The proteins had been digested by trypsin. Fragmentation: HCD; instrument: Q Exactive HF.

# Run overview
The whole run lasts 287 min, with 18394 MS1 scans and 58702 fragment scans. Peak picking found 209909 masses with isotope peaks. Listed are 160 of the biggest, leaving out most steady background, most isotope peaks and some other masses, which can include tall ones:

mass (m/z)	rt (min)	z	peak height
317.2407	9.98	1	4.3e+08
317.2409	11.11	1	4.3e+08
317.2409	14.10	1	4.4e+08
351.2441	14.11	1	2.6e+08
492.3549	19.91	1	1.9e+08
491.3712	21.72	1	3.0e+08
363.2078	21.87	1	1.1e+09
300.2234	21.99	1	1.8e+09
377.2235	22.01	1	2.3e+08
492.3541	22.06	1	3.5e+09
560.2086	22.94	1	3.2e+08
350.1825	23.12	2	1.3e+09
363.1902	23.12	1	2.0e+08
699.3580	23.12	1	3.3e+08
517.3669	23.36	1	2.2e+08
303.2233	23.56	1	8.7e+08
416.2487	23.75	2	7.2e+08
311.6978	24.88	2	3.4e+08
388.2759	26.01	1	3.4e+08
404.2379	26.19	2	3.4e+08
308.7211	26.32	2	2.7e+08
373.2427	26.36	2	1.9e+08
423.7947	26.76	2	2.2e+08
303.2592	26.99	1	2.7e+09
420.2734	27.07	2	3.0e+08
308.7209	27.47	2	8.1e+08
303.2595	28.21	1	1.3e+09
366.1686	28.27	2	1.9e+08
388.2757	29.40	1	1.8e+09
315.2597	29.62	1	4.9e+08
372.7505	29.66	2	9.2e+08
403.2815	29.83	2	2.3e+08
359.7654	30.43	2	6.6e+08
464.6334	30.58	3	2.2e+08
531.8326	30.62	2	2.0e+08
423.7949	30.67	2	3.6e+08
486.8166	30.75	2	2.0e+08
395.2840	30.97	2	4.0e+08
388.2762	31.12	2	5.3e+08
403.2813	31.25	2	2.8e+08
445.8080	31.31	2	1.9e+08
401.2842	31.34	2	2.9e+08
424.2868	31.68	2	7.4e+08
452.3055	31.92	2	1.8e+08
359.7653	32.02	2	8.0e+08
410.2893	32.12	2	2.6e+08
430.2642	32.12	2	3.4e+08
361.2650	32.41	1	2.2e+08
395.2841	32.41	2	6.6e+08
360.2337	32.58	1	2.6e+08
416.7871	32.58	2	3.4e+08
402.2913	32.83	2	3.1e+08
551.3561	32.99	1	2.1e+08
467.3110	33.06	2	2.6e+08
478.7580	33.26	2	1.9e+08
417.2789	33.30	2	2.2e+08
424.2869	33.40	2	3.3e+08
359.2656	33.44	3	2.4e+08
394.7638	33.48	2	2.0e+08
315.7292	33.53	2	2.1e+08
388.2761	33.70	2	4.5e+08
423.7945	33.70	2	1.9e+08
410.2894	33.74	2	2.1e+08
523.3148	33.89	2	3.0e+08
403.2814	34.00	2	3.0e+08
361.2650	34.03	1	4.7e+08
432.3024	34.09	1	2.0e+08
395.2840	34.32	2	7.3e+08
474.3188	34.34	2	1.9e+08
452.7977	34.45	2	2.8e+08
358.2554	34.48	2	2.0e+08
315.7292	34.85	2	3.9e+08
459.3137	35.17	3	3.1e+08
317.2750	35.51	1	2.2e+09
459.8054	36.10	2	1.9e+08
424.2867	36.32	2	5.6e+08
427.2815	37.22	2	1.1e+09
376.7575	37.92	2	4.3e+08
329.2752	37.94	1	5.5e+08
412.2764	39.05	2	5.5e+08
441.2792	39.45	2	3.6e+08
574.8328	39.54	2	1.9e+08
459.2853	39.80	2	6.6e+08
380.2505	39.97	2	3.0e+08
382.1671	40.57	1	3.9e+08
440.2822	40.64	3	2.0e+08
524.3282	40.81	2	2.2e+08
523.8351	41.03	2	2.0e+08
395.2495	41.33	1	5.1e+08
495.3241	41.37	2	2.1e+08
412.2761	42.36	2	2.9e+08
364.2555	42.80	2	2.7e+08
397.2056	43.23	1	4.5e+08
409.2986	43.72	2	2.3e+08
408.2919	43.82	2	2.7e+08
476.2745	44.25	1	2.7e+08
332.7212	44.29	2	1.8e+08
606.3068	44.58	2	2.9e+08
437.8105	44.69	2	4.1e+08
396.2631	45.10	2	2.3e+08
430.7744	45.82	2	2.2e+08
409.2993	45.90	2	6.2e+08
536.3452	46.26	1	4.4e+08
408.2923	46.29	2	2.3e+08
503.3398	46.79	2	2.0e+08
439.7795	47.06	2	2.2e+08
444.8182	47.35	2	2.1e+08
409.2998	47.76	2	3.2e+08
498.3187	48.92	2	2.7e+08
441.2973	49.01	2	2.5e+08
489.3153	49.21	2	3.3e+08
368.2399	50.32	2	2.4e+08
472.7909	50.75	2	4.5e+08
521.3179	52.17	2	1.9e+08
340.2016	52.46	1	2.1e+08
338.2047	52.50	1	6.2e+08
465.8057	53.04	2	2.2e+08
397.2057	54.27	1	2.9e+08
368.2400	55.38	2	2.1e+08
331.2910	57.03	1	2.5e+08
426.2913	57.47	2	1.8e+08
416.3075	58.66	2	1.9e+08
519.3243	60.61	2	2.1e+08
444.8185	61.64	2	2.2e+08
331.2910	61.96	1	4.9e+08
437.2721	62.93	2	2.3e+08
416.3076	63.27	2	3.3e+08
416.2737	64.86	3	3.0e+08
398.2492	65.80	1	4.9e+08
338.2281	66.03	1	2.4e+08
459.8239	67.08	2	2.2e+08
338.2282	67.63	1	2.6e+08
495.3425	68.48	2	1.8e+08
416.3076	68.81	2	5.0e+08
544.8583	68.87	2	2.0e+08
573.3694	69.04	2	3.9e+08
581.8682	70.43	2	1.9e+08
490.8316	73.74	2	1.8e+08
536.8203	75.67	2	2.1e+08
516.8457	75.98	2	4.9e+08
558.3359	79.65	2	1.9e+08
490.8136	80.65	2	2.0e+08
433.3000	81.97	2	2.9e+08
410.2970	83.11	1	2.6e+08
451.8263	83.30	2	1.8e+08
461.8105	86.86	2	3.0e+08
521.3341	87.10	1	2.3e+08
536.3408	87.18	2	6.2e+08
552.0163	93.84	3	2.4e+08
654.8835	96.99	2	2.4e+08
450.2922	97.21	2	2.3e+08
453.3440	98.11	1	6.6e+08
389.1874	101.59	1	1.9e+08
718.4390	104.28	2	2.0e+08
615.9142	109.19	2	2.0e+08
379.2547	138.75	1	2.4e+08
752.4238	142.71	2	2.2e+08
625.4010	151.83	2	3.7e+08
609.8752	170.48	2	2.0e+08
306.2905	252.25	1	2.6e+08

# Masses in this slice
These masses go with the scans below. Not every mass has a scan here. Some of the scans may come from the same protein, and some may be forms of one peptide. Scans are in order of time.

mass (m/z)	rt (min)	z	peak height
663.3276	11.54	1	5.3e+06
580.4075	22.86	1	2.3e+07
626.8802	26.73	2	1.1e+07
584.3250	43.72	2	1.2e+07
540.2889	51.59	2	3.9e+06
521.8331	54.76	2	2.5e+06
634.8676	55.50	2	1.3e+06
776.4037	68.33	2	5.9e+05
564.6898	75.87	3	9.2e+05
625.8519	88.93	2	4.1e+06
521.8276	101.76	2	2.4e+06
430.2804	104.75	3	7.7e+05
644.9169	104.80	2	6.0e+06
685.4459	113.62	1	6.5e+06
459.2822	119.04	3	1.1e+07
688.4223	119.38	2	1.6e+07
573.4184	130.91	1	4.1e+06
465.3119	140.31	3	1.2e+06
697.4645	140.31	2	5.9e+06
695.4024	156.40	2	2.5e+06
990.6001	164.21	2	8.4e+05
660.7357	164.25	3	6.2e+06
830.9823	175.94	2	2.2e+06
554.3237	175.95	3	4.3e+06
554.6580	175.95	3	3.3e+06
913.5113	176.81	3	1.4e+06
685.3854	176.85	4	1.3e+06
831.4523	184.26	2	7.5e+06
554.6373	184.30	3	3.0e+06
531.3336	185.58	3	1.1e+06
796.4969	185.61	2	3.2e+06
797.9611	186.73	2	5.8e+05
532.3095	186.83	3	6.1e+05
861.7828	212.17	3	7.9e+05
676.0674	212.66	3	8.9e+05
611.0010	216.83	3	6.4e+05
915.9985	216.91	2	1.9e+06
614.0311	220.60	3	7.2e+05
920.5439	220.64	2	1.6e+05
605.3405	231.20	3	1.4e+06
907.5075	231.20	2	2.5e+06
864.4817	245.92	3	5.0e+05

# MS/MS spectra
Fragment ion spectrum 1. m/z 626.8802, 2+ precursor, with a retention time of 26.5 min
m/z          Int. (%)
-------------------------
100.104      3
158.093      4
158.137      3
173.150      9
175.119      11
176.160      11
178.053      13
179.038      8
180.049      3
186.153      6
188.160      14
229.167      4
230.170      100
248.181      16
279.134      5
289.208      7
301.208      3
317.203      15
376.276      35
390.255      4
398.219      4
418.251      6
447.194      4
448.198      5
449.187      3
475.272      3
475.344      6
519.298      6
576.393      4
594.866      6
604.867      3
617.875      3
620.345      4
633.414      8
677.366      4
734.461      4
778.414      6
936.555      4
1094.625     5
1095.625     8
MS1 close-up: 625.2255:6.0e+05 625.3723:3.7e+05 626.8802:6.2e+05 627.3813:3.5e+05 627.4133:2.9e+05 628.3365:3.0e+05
ID: (+229.16)-STTTGTVK(+229.16)
Match confidence: 99%
Annotation:
y1 376.276
y2 475.344
y3 576.393
y4 633.414
y5 734.461
y7 936.555
b1 317.203
b2 418.251
b3 519.298
b4 620.345
b5 677.366
b6 778.414
a1 289.208
a2 390.255
parent-H2O^2 617.875
intact tag 230.170

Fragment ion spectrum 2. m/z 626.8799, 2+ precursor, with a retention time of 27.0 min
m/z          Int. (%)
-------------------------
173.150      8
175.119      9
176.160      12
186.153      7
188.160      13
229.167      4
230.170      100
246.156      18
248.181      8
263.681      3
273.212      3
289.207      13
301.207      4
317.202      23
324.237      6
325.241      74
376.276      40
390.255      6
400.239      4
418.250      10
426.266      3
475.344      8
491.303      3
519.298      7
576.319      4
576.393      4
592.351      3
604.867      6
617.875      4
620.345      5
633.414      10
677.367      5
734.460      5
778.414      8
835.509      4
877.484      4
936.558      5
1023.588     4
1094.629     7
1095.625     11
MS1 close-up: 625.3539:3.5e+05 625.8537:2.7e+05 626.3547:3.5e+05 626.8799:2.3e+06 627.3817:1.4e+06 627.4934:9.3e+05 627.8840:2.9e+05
Same precursor as scan 1. Recurring here: that scan's b5, b6, y1, y2, y3, y4, y5 and y7.
ID: (+229.16)-STTTGTVK(+229.16)
Match confidence: 99%
Annotation:
y1 376.276
y2 475.344
y3 576.393
y4 633.414
y5 734.460
y6 835.509
y7 936.558
b1 317.202
b2 418.250
b3 519.298
b4 620.345
b5 677.367
b6 778.414
b7 877.484
b2-H2O 400.239
a1 289.207
a2 390.255
a3 491.303
a4 592.351
parent-H2O^2 617.875
intact tag 230.170

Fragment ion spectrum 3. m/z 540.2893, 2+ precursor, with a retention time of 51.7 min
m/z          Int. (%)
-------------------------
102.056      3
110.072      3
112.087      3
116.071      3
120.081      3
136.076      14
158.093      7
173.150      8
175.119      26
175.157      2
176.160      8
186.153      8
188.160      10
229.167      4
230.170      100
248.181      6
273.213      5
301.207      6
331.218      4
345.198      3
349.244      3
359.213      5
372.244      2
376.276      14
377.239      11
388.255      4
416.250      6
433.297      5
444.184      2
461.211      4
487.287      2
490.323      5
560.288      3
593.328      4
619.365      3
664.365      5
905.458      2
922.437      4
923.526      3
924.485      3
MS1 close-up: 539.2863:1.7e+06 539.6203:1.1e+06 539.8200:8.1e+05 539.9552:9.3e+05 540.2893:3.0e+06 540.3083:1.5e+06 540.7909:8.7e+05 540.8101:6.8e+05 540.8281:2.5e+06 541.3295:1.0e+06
ID: (+229.16)-FLENGDR
Match confidence: 35%
Annotation:
y1 175.119
y4 461.211
b1 377.239
b2 490.323
b3 619.365
b6 905.458
y1-NH3 158.093
y4-NH3 444.184
a1 349.244
Imm-E 102.056
Imm-R-NH3 112.087
Imm-F 120.081
intact tag 230.170

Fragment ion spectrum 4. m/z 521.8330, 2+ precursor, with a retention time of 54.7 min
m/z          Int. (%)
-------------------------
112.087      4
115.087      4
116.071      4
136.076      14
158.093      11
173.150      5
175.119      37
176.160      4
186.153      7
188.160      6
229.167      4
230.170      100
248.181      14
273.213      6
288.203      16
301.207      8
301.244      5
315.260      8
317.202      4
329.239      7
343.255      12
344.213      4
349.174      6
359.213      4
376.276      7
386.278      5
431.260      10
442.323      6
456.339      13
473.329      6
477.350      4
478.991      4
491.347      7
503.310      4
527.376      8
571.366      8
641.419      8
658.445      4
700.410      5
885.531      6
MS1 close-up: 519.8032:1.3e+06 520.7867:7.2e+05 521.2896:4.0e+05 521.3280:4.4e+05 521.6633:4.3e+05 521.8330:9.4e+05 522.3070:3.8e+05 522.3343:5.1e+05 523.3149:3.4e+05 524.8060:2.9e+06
ID: (+229.16)-ILANQVR
Match confidence: 60%
Annotation:
y1 175.119
y6 700.410
b1 343.255
b2 456.339
b3 527.376
b4 641.419
y1-NH3 158.093
a1 315.260
Imm-R-NH3 112.087
intact tag 230.170

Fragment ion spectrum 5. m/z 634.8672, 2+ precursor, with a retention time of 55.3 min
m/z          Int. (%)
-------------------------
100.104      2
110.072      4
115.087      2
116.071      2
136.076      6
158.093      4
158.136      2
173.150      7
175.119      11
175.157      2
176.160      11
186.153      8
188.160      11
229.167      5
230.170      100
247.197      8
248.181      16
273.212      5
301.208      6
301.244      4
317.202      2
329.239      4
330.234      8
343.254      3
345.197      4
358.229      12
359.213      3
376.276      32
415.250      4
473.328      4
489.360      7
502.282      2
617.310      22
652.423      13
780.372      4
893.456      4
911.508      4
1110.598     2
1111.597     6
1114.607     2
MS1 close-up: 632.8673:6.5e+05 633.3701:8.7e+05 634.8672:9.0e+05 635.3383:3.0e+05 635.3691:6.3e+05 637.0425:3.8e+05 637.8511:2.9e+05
ID: (+229.16)-QGSDYLK(+229.16)
Match confidence: 99%
Annotation:
y1 376.276
y2 489.360
y3 652.423
y6 911.508
b1 358.229
b2 415.250
b3 502.282
b4 617.310
b5 780.372
b6 893.456
a1 330.234
Imm-Y 136.076
intact tag 230.170

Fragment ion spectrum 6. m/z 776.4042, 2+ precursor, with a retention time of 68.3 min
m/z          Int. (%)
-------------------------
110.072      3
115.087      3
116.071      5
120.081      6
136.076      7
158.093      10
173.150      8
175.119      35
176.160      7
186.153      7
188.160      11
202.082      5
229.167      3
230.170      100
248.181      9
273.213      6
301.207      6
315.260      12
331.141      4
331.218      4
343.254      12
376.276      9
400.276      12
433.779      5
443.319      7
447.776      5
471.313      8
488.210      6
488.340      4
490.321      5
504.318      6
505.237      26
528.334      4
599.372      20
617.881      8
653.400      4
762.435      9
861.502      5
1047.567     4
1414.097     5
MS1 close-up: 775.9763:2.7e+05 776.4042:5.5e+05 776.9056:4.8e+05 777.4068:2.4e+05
ID: (+229.16)-LGAQYVADNSER
Match confidence: 99%
Annotation:
y1 175.119
y4 505.237
b1 343.254
b2 400.276
b3 471.313
b4 599.372
b5 762.435
b6 861.502
b8 1047.567
y1-NH3 158.093
y4-NH3 488.210
a1 315.260
a3 443.319
internal NS 202.082
Imm-Y 136.076
intact tag 230.170

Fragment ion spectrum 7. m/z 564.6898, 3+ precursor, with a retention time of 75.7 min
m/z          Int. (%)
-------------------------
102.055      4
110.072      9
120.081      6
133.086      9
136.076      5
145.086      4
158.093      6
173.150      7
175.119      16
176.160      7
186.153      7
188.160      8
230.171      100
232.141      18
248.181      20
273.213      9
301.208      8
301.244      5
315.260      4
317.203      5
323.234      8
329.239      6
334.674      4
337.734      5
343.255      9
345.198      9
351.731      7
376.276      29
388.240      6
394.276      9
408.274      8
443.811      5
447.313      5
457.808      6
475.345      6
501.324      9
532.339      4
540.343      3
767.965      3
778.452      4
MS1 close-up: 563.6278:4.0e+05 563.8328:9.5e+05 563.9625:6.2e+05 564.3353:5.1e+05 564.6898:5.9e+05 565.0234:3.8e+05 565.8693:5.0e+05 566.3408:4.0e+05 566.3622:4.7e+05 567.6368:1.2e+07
ID: (+229.16)-DK(+229.16)LVSSEVK(+229.16)
Match confidence: 99%
Annotation:
y1 376.276
y2 475.345
y5 778.452
b1 345.198
b2^2 351.731
b3^2 408.274
b4^2 457.808
b5^2 501.324
a1 317.203
Imm-E 102.055
intact tag 230.171

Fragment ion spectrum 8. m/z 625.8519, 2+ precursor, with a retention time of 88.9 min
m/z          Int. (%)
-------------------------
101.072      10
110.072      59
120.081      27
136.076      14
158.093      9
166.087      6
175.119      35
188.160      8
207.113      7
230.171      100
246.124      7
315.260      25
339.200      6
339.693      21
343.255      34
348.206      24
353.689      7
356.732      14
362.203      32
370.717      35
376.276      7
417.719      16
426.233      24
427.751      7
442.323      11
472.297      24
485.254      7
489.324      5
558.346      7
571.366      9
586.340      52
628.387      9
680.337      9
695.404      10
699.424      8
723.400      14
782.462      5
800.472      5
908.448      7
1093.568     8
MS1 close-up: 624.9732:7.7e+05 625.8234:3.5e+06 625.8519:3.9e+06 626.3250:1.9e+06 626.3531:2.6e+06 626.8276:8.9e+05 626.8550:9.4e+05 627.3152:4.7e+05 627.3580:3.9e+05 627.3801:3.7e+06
ID: (+229.16)-IVEGATFER
Match confidence: 99%
Annotation:
y1 175.119
y6 680.337
y8 908.448
b1 343.255
b2 442.323
b3 571.366
b4 628.387
b5 699.424
b6 800.472
y1-NH3 158.093
b6-H2O 782.462
a1 315.260
Imm-F 120.081
intact tag 230.171

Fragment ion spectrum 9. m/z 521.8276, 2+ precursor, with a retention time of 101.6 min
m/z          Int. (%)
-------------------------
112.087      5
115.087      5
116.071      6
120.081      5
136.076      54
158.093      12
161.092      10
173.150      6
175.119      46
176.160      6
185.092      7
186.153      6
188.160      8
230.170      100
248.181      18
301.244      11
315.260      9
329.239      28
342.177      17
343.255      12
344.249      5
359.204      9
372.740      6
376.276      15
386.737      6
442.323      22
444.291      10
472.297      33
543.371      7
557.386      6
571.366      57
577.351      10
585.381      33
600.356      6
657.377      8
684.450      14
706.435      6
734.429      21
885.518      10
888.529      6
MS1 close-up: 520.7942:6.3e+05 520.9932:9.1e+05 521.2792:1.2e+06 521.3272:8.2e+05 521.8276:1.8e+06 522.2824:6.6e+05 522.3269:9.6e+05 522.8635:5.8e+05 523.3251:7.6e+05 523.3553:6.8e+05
ID: (+229.16)-LELVPSR
Match confidence: 90%
Annotation:
y1 175.119
y3 359.204
b1 343.255
b2 472.297
b3 585.381
b4 684.450
y1-NH3 158.093
y3-NH3 342.177
a1 315.260
a3 557.386
Imm-R-NH3 112.087
intact tag 230.170

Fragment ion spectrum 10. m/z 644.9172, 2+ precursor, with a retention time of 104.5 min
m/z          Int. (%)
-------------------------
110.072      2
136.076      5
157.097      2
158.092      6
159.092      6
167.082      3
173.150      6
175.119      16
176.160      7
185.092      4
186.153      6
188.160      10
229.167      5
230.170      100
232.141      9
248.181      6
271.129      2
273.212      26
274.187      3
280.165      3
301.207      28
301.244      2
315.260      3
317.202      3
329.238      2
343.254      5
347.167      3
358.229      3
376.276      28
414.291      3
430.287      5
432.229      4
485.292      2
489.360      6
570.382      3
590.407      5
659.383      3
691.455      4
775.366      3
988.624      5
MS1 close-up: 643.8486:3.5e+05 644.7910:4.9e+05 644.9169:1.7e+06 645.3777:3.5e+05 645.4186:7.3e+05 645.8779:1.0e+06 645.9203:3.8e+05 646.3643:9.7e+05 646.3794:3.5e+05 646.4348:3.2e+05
ID: (+229.16)-APSITTIK(+229.16)
Match confidence: 99%
Annotation:
y1 376.276
y2 489.360
y3 590.407
y4 691.455
y7 988.624
b1 301.207
b3 485.292
a1 273.212
intact tag 230.170

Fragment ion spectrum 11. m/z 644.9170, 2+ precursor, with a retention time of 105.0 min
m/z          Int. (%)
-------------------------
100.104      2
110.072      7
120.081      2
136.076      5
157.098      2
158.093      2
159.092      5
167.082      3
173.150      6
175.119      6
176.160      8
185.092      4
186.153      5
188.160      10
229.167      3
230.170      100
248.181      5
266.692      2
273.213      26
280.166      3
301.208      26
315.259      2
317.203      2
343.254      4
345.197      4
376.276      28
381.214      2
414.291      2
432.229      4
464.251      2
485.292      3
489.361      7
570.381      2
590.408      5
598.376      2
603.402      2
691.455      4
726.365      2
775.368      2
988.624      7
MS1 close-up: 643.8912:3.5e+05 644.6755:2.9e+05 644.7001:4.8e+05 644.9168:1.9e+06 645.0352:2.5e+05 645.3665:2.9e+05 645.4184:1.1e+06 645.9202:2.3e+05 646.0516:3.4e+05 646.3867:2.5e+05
Same precursor as scan 10. Recurring here: scan 10's b1, b3, y1, y2, y3, y4 and y7.
ID: (+229.16)-APSITTIK(+229.16)
Match confidence: 99%
Annotation:
y1 376.276
y2 489.361
y3 590.408
y4 691.455
y7 988.624
b1 301.208
b3 485.292
b4 598.376
a1 273.213
a4 570.381
intact tag 230.170

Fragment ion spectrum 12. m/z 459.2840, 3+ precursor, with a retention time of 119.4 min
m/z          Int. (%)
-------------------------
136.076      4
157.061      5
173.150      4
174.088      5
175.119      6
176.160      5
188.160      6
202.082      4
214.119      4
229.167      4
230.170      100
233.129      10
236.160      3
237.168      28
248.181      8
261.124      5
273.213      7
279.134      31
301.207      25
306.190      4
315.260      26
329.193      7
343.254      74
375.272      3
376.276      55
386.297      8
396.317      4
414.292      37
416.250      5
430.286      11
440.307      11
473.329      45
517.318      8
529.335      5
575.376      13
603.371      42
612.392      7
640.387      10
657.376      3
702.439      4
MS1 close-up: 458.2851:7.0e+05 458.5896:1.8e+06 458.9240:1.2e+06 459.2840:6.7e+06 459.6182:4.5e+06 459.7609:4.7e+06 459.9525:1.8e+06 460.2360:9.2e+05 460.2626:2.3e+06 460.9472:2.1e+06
ID: (+229.16)-IPYVNSPK(+229.16)
Match confidence: 99%
Annotation:
y1 376.276
y2 473.329
y2^2 237.168
b1 343.254
b2 440.307
b3 603.371
b4 702.439
y4-NH3 657.376
y4-NH3^2 329.193
a1 315.260
a3 575.376
internal NS-CO 174.088
internal NS 202.082
internal VN 214.119
internal PY-CO 233.129
internal PY 261.124
Imm-Y 136.076
intact tag 230.170

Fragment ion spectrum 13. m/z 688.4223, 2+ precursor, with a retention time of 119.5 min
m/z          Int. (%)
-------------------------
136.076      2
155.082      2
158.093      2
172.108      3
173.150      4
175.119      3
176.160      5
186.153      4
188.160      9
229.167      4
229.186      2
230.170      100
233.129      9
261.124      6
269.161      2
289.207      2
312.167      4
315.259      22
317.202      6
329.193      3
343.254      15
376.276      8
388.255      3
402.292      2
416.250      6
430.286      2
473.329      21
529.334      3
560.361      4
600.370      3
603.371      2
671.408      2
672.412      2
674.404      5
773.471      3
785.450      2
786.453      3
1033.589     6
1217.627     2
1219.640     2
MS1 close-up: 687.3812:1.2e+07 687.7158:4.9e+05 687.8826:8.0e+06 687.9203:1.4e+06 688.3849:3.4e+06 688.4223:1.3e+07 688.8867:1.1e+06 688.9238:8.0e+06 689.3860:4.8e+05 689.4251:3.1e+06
The same neutral mass as scan 12, in a different charge state and at about the same time. Recurring here: that scan's b1, b3, y1 and y2.
ID: (+229.16)-IPYVNSPK(+229.16)
Match confidence: 99%
Annotation:
y1 376.276
y2 473.329
y3 560.361
y4 674.404
y5 773.471
y7 1033.589
b1 343.254
b3 603.371
y4-NH3^2 329.193
a1 315.259
Imm-Y 136.076
intact tag 230.170

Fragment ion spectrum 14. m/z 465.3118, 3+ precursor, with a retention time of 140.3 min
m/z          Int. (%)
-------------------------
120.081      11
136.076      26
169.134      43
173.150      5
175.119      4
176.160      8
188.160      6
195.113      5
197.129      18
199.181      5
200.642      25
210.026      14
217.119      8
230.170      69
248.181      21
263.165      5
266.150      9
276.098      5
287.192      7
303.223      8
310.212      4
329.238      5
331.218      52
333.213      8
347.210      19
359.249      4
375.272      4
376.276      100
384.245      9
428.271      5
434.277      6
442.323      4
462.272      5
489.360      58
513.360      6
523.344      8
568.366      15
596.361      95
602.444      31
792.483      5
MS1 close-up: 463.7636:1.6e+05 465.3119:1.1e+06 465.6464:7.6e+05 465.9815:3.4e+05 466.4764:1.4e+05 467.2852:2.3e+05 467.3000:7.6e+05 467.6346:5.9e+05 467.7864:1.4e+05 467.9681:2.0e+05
ID: (+229.16)-TPPAPVLLK(+229.16)
Match confidence: 99%
Annotation:
y1 376.276
y2 489.360
y3 602.444
b1 331.218
b2 428.271
b4 596.361
b6 792.483
y1-NH3 359.249
a1 303.223
a4 568.366
internal PV-CO 169.134
internal PP 195.113
internal PV 197.129
internal PPA 266.150
internal PVL 310.212
internal PPAPV 462.272
intact tag 230.170

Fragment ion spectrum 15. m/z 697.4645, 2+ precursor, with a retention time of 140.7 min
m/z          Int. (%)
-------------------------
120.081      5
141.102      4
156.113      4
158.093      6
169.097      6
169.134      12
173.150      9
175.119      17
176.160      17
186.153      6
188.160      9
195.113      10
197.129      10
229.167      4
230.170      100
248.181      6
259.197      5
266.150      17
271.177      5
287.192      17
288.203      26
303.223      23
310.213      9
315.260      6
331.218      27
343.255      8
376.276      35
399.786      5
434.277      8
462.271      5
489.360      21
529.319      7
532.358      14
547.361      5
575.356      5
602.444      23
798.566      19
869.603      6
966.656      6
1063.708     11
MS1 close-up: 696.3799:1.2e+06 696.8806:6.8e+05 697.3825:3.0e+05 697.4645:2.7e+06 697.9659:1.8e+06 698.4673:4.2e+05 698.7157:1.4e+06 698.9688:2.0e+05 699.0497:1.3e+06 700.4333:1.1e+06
The same neutral mass as scan 14, in a different charge state and at about the same time. Recurring here: that scan's b1, y1, y2 and y3.
ID: (+229.16)-TPPAPVLLK(+229.16)
Match confidence: 99%
Annotation:
y1 376.276
y2 489.360
y3 602.444
y5 798.566
y5^2 399.786
y6 869.603
y7 966.656
y8 1063.708
y8^2 532.358
b1 331.218
a1 303.223
internal PPA 266.150
internal PVL 310.213
internal PPAPV 462.271
internal PPAPVL 575.356
intact tag 230.170

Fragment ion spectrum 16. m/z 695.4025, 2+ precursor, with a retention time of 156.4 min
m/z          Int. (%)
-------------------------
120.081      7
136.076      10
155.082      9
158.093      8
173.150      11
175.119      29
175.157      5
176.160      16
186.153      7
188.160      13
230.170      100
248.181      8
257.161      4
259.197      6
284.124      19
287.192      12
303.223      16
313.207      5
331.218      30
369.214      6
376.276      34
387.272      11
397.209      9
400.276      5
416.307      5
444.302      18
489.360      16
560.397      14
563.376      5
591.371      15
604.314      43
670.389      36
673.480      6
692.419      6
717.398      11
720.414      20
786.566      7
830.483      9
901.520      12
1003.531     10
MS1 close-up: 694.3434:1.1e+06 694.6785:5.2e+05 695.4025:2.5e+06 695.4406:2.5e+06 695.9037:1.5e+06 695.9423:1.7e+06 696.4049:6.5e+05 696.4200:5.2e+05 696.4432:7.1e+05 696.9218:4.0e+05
ID: (+229.16)-TLFEPGEIVR
Match confidence: 99%
Annotation:
y1 175.119
y3 387.272
y6 670.389
b1 331.218
b2 444.302
b3 591.371
b4 720.414
b7 1003.531
y1-NH3 158.093
y2-NH3 257.161
a1 303.223
a2 416.307
a3 563.376
a4 692.419
internal EPG 284.124
internal PGEI 397.209
Imm-F 120.081
intact tag 230.170
Further peaks fit a co-eluting peptide: (+229.16)-TTGDLLALK(+229.16), 2+, precursor 695.44. Ions: y1 376.276, y2 489.360, y3 560.397, b4 604.314, y4 673.480, b5 717.398, y5 786.566, b6 830.483, b7 901.520

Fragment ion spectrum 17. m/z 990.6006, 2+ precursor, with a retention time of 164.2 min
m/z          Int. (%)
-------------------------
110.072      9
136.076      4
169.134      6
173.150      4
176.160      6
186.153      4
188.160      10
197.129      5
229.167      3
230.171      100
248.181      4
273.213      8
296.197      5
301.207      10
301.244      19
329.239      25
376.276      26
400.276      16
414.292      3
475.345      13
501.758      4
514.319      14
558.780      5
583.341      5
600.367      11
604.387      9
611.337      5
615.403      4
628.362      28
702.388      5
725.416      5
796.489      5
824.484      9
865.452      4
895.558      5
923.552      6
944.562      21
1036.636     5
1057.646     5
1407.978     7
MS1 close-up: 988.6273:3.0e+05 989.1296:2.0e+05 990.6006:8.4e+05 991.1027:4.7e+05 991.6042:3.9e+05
ID: (+229.16)-VANNPVVLPSGVEVK(+229.16)
Match confidence: 99%
Annotation:
y1 376.276
y2 475.345
y3 604.387
y7 944.562
y8 1057.646
b1 329.239
b2 400.276
b3 514.319
b4 628.362
b5 725.416
b6 824.484
b7 923.552
b8 1036.636
b4-NH3 611.337
a1 301.244
a4 600.367
a6 796.489
a7 895.558
internal PV-CO 169.134
internal PV 197.129
internal PVV 296.197
intact tag 230.171

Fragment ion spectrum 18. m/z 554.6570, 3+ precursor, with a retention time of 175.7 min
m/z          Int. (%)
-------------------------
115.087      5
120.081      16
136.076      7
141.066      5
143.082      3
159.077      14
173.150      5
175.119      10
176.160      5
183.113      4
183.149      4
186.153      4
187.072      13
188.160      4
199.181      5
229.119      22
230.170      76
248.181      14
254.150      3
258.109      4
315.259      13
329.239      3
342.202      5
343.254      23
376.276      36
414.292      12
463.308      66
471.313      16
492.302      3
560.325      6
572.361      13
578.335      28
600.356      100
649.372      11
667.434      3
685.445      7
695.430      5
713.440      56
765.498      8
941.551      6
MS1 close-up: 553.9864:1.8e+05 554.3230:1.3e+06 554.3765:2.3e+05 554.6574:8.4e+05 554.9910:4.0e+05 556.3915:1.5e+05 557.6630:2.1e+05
ID: (+229.16)-LAGEILDAADSK(+229.16) via the M+1 peak
Match confidence: 99%
Annotation:
y1 376.276
y2 463.308
y3 578.335
y4 649.372
b1 343.254
b2 414.292
b3 471.313
b4 600.356
b5 713.440
b7 941.551
y3-H2O 560.325
b5-H2O 695.430
a1 315.259
a4 572.361
a5 685.445
internal AA-CO 115.087
internal AA 143.082
internal GE-CO 159.077
internal GE 187.072
internal LD 229.119
internal AGE 258.109
internal ILD 342.202
intact tag 230.170

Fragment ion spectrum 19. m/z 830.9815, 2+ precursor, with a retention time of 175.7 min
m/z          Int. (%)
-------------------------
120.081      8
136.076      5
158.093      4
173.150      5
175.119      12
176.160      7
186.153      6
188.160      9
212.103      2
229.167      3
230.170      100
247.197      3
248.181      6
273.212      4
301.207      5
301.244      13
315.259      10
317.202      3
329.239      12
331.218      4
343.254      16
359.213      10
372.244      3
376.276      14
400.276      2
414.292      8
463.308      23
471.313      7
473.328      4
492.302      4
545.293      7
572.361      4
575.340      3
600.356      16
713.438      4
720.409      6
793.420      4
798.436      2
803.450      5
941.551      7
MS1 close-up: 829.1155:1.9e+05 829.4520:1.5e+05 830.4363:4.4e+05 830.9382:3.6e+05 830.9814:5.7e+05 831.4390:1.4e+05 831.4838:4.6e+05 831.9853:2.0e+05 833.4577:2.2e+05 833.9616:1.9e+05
ID: (+229.16)-LAGEILDAADSK(+229.16)
Match confidence: 99%
Annotation:
y1 376.276
y2 463.308
y5 720.409
b1 343.254
b2 414.292
b3 471.313
b4 600.356
b5 713.438
b7 941.551
a1 315.259
a4 572.361
intact tag 230.170

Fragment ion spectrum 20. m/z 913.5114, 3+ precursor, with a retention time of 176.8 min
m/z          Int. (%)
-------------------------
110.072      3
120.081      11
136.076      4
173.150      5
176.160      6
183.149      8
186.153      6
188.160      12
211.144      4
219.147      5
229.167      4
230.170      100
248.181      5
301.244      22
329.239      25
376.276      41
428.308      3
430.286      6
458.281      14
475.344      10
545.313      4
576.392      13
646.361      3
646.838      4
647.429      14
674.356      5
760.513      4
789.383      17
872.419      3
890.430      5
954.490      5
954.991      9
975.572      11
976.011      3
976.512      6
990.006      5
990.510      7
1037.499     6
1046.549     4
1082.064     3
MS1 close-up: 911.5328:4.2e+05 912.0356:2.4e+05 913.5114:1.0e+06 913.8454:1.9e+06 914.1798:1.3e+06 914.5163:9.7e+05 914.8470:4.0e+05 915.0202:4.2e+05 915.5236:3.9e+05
ID: (+229.16)-VESEDTFVRPIYAGNAIATVK(+229.16)
Match confidence: 99%
Annotation:
y1 376.276
y2 475.344
y3 576.392
y4 647.429
y5 760.513
y16^2 975.572
b1 329.239
b2 458.281
b3 545.313
b4 674.356
b5 789.383
b6 890.430
b7 1037.499
b9^2 646.838
b15^2 954.490
b16^2 990.006
b17^2 1046.549
b18^2 1082.064
b6-H2O 872.419
a1 301.244
a2 430.286
a4 646.361
internal PI-CO 183.149
internal PI 211.144
Imm-F 120.081
Imm-Y 136.076
intact tag 230.170
b15^2 13C 954.991
b16^2 13C 990.510

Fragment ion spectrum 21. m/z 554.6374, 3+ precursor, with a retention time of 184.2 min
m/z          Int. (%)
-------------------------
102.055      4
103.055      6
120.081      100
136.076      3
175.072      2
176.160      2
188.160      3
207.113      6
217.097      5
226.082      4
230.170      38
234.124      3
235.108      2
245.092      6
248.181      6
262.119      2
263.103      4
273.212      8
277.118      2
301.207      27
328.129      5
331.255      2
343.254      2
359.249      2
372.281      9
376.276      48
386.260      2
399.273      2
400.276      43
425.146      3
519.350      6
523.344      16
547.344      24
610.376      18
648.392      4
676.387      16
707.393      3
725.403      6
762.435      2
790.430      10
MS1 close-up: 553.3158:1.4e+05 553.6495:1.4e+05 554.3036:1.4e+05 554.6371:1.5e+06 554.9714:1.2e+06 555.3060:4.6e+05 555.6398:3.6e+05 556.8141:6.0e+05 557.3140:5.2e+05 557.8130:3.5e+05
ID: (+229.16)-AVFENFDSFK(+229.16)
Match confidence: 99%
Annotation:
y1 376.276
y2 523.344
y3 610.376
y4 725.403
b1 301.207
b2 400.276
b3 547.344
b4 676.387
b5 790.430
y1-NH3 359.249
y4-H2O 707.393
a1 273.212
a2 372.281
a3 519.350
a4 648.392
a5 762.435
internal SF-CO 207.113
internal SF-H2O 217.097
internal NF-CO 234.124
internal SF 235.108
internal NF 262.119
internal FD 263.103
internal FE 277.118
Imm-E 102.055
Imm-F 120.081
intact tag 230.170

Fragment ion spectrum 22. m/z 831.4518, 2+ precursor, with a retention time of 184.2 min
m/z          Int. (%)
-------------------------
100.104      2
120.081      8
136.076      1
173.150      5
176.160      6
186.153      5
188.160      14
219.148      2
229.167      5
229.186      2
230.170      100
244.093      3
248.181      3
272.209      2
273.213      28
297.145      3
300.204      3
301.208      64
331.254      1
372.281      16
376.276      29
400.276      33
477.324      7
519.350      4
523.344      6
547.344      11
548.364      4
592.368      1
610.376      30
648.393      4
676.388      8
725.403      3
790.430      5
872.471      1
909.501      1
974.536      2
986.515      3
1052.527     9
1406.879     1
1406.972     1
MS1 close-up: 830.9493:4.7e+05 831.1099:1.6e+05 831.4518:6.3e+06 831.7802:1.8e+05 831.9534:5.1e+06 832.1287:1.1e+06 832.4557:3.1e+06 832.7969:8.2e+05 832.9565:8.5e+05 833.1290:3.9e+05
Same neutral mass as scan 21, in a different charge state and at about the same time. Recurring here: scan 21's b2, b3, b4, b5, y1, y2, y3 and y4.
ID: (+229.16)-AVFENFDSFK(+229.16)
Match confidence: 99%
Annotation:
y1 376.276
y2 523.344
y3 610.376
y4 725.403
y5 872.471
y6 986.515
b1 301.208
b2 400.276
b3 547.344
b4 676.388
b5 790.430
b7 1052.527
y3-H2O 592.368
a1 273.213
a2 372.281
a3 519.350
a4 648.393
internal EN 244.093
Imm-F 120.081
intact tag 230.170

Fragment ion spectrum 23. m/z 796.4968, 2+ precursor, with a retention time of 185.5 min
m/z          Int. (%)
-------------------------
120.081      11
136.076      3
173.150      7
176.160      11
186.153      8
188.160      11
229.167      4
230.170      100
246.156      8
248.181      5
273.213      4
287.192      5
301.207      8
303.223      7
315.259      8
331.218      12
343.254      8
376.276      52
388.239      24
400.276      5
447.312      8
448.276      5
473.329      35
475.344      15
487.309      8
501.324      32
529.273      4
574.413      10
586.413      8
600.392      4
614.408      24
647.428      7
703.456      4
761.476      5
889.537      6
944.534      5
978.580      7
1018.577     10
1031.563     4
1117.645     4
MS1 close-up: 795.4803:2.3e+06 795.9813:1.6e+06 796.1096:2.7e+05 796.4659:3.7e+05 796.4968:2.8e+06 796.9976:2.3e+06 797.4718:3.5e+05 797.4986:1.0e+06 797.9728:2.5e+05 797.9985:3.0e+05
ID: (+229.16)-TGLLFQEVVK(+229.16)
Match confidence: 99%
Annotation:
y1 376.276
y2 475.344
y3 574.413
y4 703.456
y6 978.580
b1 331.218
b2 388.239
b3 501.324
b4 614.408
b5 761.476
b6 889.537
b7 1018.577
b8 1117.645
a1 303.223
a3 473.329
a4 586.413
Imm-F 120.081
intact tag 230.170

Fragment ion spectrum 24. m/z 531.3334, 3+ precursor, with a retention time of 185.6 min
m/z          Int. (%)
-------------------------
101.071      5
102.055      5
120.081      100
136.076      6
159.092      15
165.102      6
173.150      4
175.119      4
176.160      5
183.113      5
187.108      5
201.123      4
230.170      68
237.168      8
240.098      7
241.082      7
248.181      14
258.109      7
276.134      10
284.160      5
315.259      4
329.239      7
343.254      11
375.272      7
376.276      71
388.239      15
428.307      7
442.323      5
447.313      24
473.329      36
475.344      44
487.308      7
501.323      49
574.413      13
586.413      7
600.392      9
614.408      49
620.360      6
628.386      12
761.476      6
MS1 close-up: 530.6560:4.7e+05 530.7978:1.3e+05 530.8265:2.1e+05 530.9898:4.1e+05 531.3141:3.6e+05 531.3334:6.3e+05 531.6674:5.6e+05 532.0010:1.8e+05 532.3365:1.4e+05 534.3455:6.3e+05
Same neutral mass as scan 23, in a different charge state and at about the same time. Shared peaks include that scan's b2, b3, b4, b5, y1, y2 and y3.
ID: (+229.16)-TGLLFQEVVK(+229.16)
Match confidence: 99%
Annotation:
y1 376.276
y2 475.344
y3 574.413
b2 388.239
b3 501.323
b4 614.408
b5 761.476
a3 473.329
a4 586.413
internal QE-H2O 240.098
internal QE 258.109
internal FQ 276.134
Imm-Q 101.071
Imm-E 102.055
Imm-F 120.081
intact tag 230.170

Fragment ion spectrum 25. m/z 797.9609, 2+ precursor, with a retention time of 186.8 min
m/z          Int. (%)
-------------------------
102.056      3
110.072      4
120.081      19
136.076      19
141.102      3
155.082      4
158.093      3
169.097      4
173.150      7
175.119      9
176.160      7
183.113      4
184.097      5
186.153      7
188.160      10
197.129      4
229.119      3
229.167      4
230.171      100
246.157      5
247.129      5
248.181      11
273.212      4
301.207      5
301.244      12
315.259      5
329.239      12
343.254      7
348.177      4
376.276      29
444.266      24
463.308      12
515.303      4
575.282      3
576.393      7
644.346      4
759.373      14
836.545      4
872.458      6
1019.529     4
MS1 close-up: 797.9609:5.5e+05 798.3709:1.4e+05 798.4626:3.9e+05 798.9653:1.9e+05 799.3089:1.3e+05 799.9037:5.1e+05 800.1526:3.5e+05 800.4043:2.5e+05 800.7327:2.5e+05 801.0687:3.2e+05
ID: (+229.16)-VDAEDLFLSK(+229.16)
Match confidence: 99%
Annotation:
y1 376.276
y2 463.308
y3 576.393
y5 836.545
b1 329.239
b2 444.266
b3 515.303
b4 644.346
b5 759.373
b6 872.458
b7 1019.529
a1 301.244
Imm-E 102.056
Imm-F 120.081
intact tag 230.171

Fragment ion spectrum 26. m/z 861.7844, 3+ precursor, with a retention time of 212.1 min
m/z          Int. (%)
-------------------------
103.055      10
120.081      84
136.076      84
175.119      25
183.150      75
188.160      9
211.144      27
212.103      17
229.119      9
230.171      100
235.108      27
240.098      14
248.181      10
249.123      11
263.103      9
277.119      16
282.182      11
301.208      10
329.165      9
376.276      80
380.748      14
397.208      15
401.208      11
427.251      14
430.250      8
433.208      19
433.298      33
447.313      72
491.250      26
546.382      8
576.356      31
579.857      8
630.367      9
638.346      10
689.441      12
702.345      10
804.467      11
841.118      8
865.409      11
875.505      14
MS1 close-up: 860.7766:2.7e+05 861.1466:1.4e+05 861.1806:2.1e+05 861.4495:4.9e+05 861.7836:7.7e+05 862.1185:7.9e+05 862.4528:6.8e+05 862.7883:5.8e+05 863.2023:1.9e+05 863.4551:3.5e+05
ID: (+229.16)-M(+15.99)NPNYLDFEQPIADLEAK(+229.16) via the M+1 peak
Match confidence: 99%
Annotation:
y1 376.276
y2 447.313
y3 576.356
y4 689.441
y5 804.467
y6 875.505
b2 491.250
b4 702.345
b5 865.409
b2-CH4SO 427.251
b4-CH4SO 638.346
internal PI-CO 183.150
internal PI 211.144
internal NP 212.103
internal LD 229.119
internal DF-CO 235.108
internal FE-CO 249.123
internal DF 263.103
internal FE 277.119
internal PIA 282.182
internal PIAD 397.208
Imm-F 120.081
Imm-Y 136.076
intact tag 230.171

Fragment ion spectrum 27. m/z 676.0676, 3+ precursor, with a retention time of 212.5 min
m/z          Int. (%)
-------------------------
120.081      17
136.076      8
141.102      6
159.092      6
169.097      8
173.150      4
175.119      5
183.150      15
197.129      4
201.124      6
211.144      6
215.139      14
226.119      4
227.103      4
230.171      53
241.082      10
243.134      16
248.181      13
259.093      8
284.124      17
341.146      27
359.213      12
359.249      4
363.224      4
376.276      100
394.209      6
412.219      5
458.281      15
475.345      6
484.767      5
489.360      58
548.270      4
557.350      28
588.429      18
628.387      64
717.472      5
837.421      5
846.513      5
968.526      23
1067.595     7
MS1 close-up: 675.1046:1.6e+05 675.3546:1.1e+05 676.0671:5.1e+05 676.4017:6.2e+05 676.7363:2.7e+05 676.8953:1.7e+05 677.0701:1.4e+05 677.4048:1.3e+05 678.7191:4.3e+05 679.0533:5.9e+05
ID: (+229.16)-EVVAPADGVIEEVLK(+229.16)
Match confidence: 99%
Annotation:
y1 376.276
y2 489.360
y3 588.429
y4 717.472
y5 846.513
b1 359.213
b2 458.281
b3 557.350
b4 628.387
b8 968.526
b9 1067.595
y1-NH3 359.249
internal AP-CO 141.102
internal AP 169.097
internal IE-CO 215.139
internal EE-H2O 241.082
internal IE 243.134
internal EE 259.093
internal PAD 284.124
internal PADG 341.146
intact tag 230.171

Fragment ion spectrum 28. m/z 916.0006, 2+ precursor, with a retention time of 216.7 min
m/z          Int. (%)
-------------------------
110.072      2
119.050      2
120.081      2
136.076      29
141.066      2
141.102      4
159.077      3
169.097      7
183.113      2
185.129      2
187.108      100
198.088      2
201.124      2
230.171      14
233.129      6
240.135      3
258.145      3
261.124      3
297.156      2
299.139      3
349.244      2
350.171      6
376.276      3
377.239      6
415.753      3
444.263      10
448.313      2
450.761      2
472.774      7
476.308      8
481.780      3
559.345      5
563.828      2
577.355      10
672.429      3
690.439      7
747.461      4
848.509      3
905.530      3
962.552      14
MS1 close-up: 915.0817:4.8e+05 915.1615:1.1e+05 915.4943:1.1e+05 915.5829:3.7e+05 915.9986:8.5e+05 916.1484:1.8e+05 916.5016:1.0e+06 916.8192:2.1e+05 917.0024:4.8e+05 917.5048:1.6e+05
ID: (+229.16)-FVTIGTGGVTGVYYPA
Match confidence: 99%
Annotation:
y2 187.108
y3 350.171
b1 377.239
b2 476.308
b3 577.355
b4 690.439
b5 747.461
b6 848.509
b7 905.530
b8 962.552
y2-H2O 169.097
b3-H2O 559.345
b4-H2O 672.429
a1 349.244
a2 448.313
internal GT-H2O 141.066
internal GT 159.077
internal VT-H2O 183.113
internal VT 201.124
internal YP-CO 233.129
internal GVT-H2O 240.135
internal GVT 258.145
internal YP 261.124
Imm-F 120.081
Imm-Y 136.076
intact tag 230.171

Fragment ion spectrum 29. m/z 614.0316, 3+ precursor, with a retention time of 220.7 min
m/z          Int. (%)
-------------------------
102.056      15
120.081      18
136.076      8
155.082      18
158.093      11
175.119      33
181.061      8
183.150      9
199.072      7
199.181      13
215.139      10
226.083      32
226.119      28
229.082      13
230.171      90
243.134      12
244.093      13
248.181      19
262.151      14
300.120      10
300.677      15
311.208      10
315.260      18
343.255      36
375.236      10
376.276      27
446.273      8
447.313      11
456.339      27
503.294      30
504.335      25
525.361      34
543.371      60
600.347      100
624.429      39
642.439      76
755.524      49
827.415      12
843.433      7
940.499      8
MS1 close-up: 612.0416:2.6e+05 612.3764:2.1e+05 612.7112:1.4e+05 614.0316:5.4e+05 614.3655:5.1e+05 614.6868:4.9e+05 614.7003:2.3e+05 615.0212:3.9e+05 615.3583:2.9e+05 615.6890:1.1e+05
ID: (+229.16)-IISVLLENEPGALSR
Match confidence: 99%
Annotation:
y1 175.119
y2 262.151
y3 375.236
y4 446.273
y5 503.294
y6 600.347
y6^2 300.677
y8 843.433
b1 343.255
b2 456.339
b3 543.371
b4 642.439
b5 755.524
y1-NH3 158.093
b3-H2O 525.361
b4-H2O 624.429
a1 315.260
internal PG 155.082
internal LE-CO 215.139
internal EN-H2O 226.083
internal PGA 226.119
internal LE 243.134
internal EN 244.093
Imm-E 102.056
intact tag 230.171

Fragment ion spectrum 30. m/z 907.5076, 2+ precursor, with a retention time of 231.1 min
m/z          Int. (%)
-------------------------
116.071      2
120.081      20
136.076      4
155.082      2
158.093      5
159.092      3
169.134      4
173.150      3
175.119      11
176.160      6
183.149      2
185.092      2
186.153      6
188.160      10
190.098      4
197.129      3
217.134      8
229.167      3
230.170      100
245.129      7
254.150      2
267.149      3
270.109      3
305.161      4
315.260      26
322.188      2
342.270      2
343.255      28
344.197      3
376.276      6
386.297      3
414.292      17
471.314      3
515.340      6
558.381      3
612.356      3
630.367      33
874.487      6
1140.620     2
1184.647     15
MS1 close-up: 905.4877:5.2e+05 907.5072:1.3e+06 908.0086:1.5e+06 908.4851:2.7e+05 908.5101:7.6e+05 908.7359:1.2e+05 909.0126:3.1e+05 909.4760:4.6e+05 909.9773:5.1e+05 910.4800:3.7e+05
ID: (+229.16)-IATDPFVGTLTFFR
Match confidence: 99%
Annotation:
y1 175.119
y2 322.188
y10 1184.647
b1 343.255
b2 414.292
b3 515.340
b4 630.367
b6 874.487
y1-NH3 158.093
y2-NH3 305.161
b4-H2O 612.356
a1 315.260
a2 386.297
internal PF-CO 217.134
internal PF 245.129
internal PFV 344.197
Imm-F 120.081
intact tag 230.170

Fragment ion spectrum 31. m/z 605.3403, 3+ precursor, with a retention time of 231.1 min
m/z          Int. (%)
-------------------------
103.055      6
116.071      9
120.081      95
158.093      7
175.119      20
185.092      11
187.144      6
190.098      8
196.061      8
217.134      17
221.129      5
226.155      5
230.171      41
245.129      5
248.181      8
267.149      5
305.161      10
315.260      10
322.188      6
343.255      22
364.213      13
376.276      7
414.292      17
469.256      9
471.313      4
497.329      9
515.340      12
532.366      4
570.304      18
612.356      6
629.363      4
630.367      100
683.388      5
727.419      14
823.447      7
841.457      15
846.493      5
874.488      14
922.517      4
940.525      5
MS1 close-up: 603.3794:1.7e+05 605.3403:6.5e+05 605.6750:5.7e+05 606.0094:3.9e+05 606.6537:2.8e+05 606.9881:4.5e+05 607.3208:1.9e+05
Same neutral mass as scan 30, in a different charge state and at about the same time. Recurring here: scan 30's b1, b2, b3, b4, b6, y1 and y2.
ID: (+229.16)-IATDPFVGTLTFFR
Match confidence: 99%
Annotation:
y1 175.119
y2 322.188
y3 469.256
y4 570.304
y5 683.388
y7 841.457
y8 940.525
b1 343.255
b2 414.292
b3 515.340
b4 630.367
b5 727.419
b6 874.488
y1-NH3 158.093
y2-NH3 305.161
y7-H2O 823.447
y8-H2O 922.517
b3-H2O 497.329
b4-H2O 612.356
a1 315.260
a6 846.493
internal PF-CO 217.134
internal PF 245.129
Imm-F 120.081
intact tag 230.171

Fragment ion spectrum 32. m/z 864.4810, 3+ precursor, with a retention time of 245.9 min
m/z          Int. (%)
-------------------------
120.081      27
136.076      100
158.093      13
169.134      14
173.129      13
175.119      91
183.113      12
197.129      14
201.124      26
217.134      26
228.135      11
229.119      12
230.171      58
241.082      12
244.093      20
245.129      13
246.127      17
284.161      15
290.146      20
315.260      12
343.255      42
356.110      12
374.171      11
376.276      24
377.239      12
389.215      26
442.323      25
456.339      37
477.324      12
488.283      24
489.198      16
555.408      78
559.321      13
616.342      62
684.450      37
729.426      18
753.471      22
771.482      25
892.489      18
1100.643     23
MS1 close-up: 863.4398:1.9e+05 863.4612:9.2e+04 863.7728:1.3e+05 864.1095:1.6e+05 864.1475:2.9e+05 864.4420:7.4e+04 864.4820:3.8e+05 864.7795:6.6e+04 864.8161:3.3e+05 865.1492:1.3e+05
ID: (+229.16)-ILVESLTDIDQELYLGAVVDR via the M+1 peak
Match confidence: 99%
Annotation:
y1 175.119
y2 290.146
y3 389.215
y4 488.283
y5 559.321
y6 616.342
y7 729.426
y8 892.489
b1 343.255
b2 456.339
b3 555.408
b4 684.450
b5 771.482
b8 1100.643
y1-NH3 158.093
b5-H2O 753.471
a1 315.260
internal SL-CO 173.129
internal SL-H2O 183.113
internal SL 201.124
internal GAV 228.135
internal VE 229.119
internal DQ 244.093
Imm-Y 136.076
intact tag 230.171

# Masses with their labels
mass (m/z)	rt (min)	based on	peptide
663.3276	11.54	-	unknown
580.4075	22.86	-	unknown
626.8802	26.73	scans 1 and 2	(+229.16)-STTTGTVK(+229.16)
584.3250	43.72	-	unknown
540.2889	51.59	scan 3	(+229.16)-FLENGDR (only a guess)
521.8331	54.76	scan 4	(+229.16)-ILANQVR (uncertain)
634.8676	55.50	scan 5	(+229.16)-QGSDYLK(+229.16)
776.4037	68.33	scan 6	(+229.16)-LGAQYVADNSER
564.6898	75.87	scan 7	(+229.16)-DK(+229.16)LVSSEVK(+229.16)
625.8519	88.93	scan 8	(+229.16)-IVEGATFER
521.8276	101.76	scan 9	(+229.16)-LELVPSR
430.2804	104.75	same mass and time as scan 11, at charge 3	(+229.16)-APSITTIK(+229.16)
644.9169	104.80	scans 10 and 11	(+229.16)-APSITTIK(+229.16)
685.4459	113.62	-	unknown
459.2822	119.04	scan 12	(+229.16)-IPYVNSPK(+229.16)
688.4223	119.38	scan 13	(+229.16)-IPYVNSPK(+229.16)
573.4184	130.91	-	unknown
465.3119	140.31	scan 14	(+229.16)-TPPAPVLLK(+229.16)
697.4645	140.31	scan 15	(+229.16)-TPPAPVLLK(+229.16)
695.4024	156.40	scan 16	(+229.16)-TLFEPGEIVR
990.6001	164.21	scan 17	(+229.16)-VANNPVVLPSGVEVK(+229.16)
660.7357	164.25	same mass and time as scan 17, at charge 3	(+229.16)-VANNPVVLPSGVEVK(+229.16)
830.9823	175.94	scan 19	(+229.16)-LAGEILDAADSK(+229.16)
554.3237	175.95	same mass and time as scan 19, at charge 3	(+229.16)-LAGEILDAADSK(+229.16)
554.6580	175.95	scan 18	(+229.16)-LAGEILDAADSK(+229.16) via the M+1 peak
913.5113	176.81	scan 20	(+229.16)-VESEDTFVRPIYAGNAIATVK(+229.16)
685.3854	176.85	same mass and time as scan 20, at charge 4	(+229.16)-VESEDTFVRPIYAGNAIATVK(+229.16)
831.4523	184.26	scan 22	(+229.16)-AVFENFDSFK(+229.16)
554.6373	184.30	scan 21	(+229.16)-AVFENFDSFK(+229.16)
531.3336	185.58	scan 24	(+229.16)-TGLLFQEVVK(+229.16)
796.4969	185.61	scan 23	(+229.16)-TGLLFQEVVK(+229.16)
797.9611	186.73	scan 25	(+229.16)-VDAEDLFLSK(+229.16)
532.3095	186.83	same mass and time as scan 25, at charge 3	(+229.16)-VDAEDLFLSK(+229.16)
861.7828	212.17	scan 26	(+229.16)-M(+15.99)NPNYLDFEQPIADLEAK(+229.16) via the M+1 peak
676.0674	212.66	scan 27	(+229.16)-EVVAPADGVIEEVLK(+229.16)
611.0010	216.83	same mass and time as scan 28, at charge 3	(+229.16)-FVTIGTGGVTGVYYPA
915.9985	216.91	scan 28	(+229.16)-FVTIGTGGVTGVYYPA
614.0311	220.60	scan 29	(+229.16)-IISVLLENEPGALSR
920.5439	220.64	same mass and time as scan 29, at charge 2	(+229.16)-IISVLLENEPGALSR
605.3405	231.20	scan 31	(+229.16)-IATDPFVGTLTFFR
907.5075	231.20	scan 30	(+229.16)-IATDPFVGTLTFFR
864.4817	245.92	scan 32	(+229.16)-ILVESLTDIDQELYLGAVVDR via the M+1 peak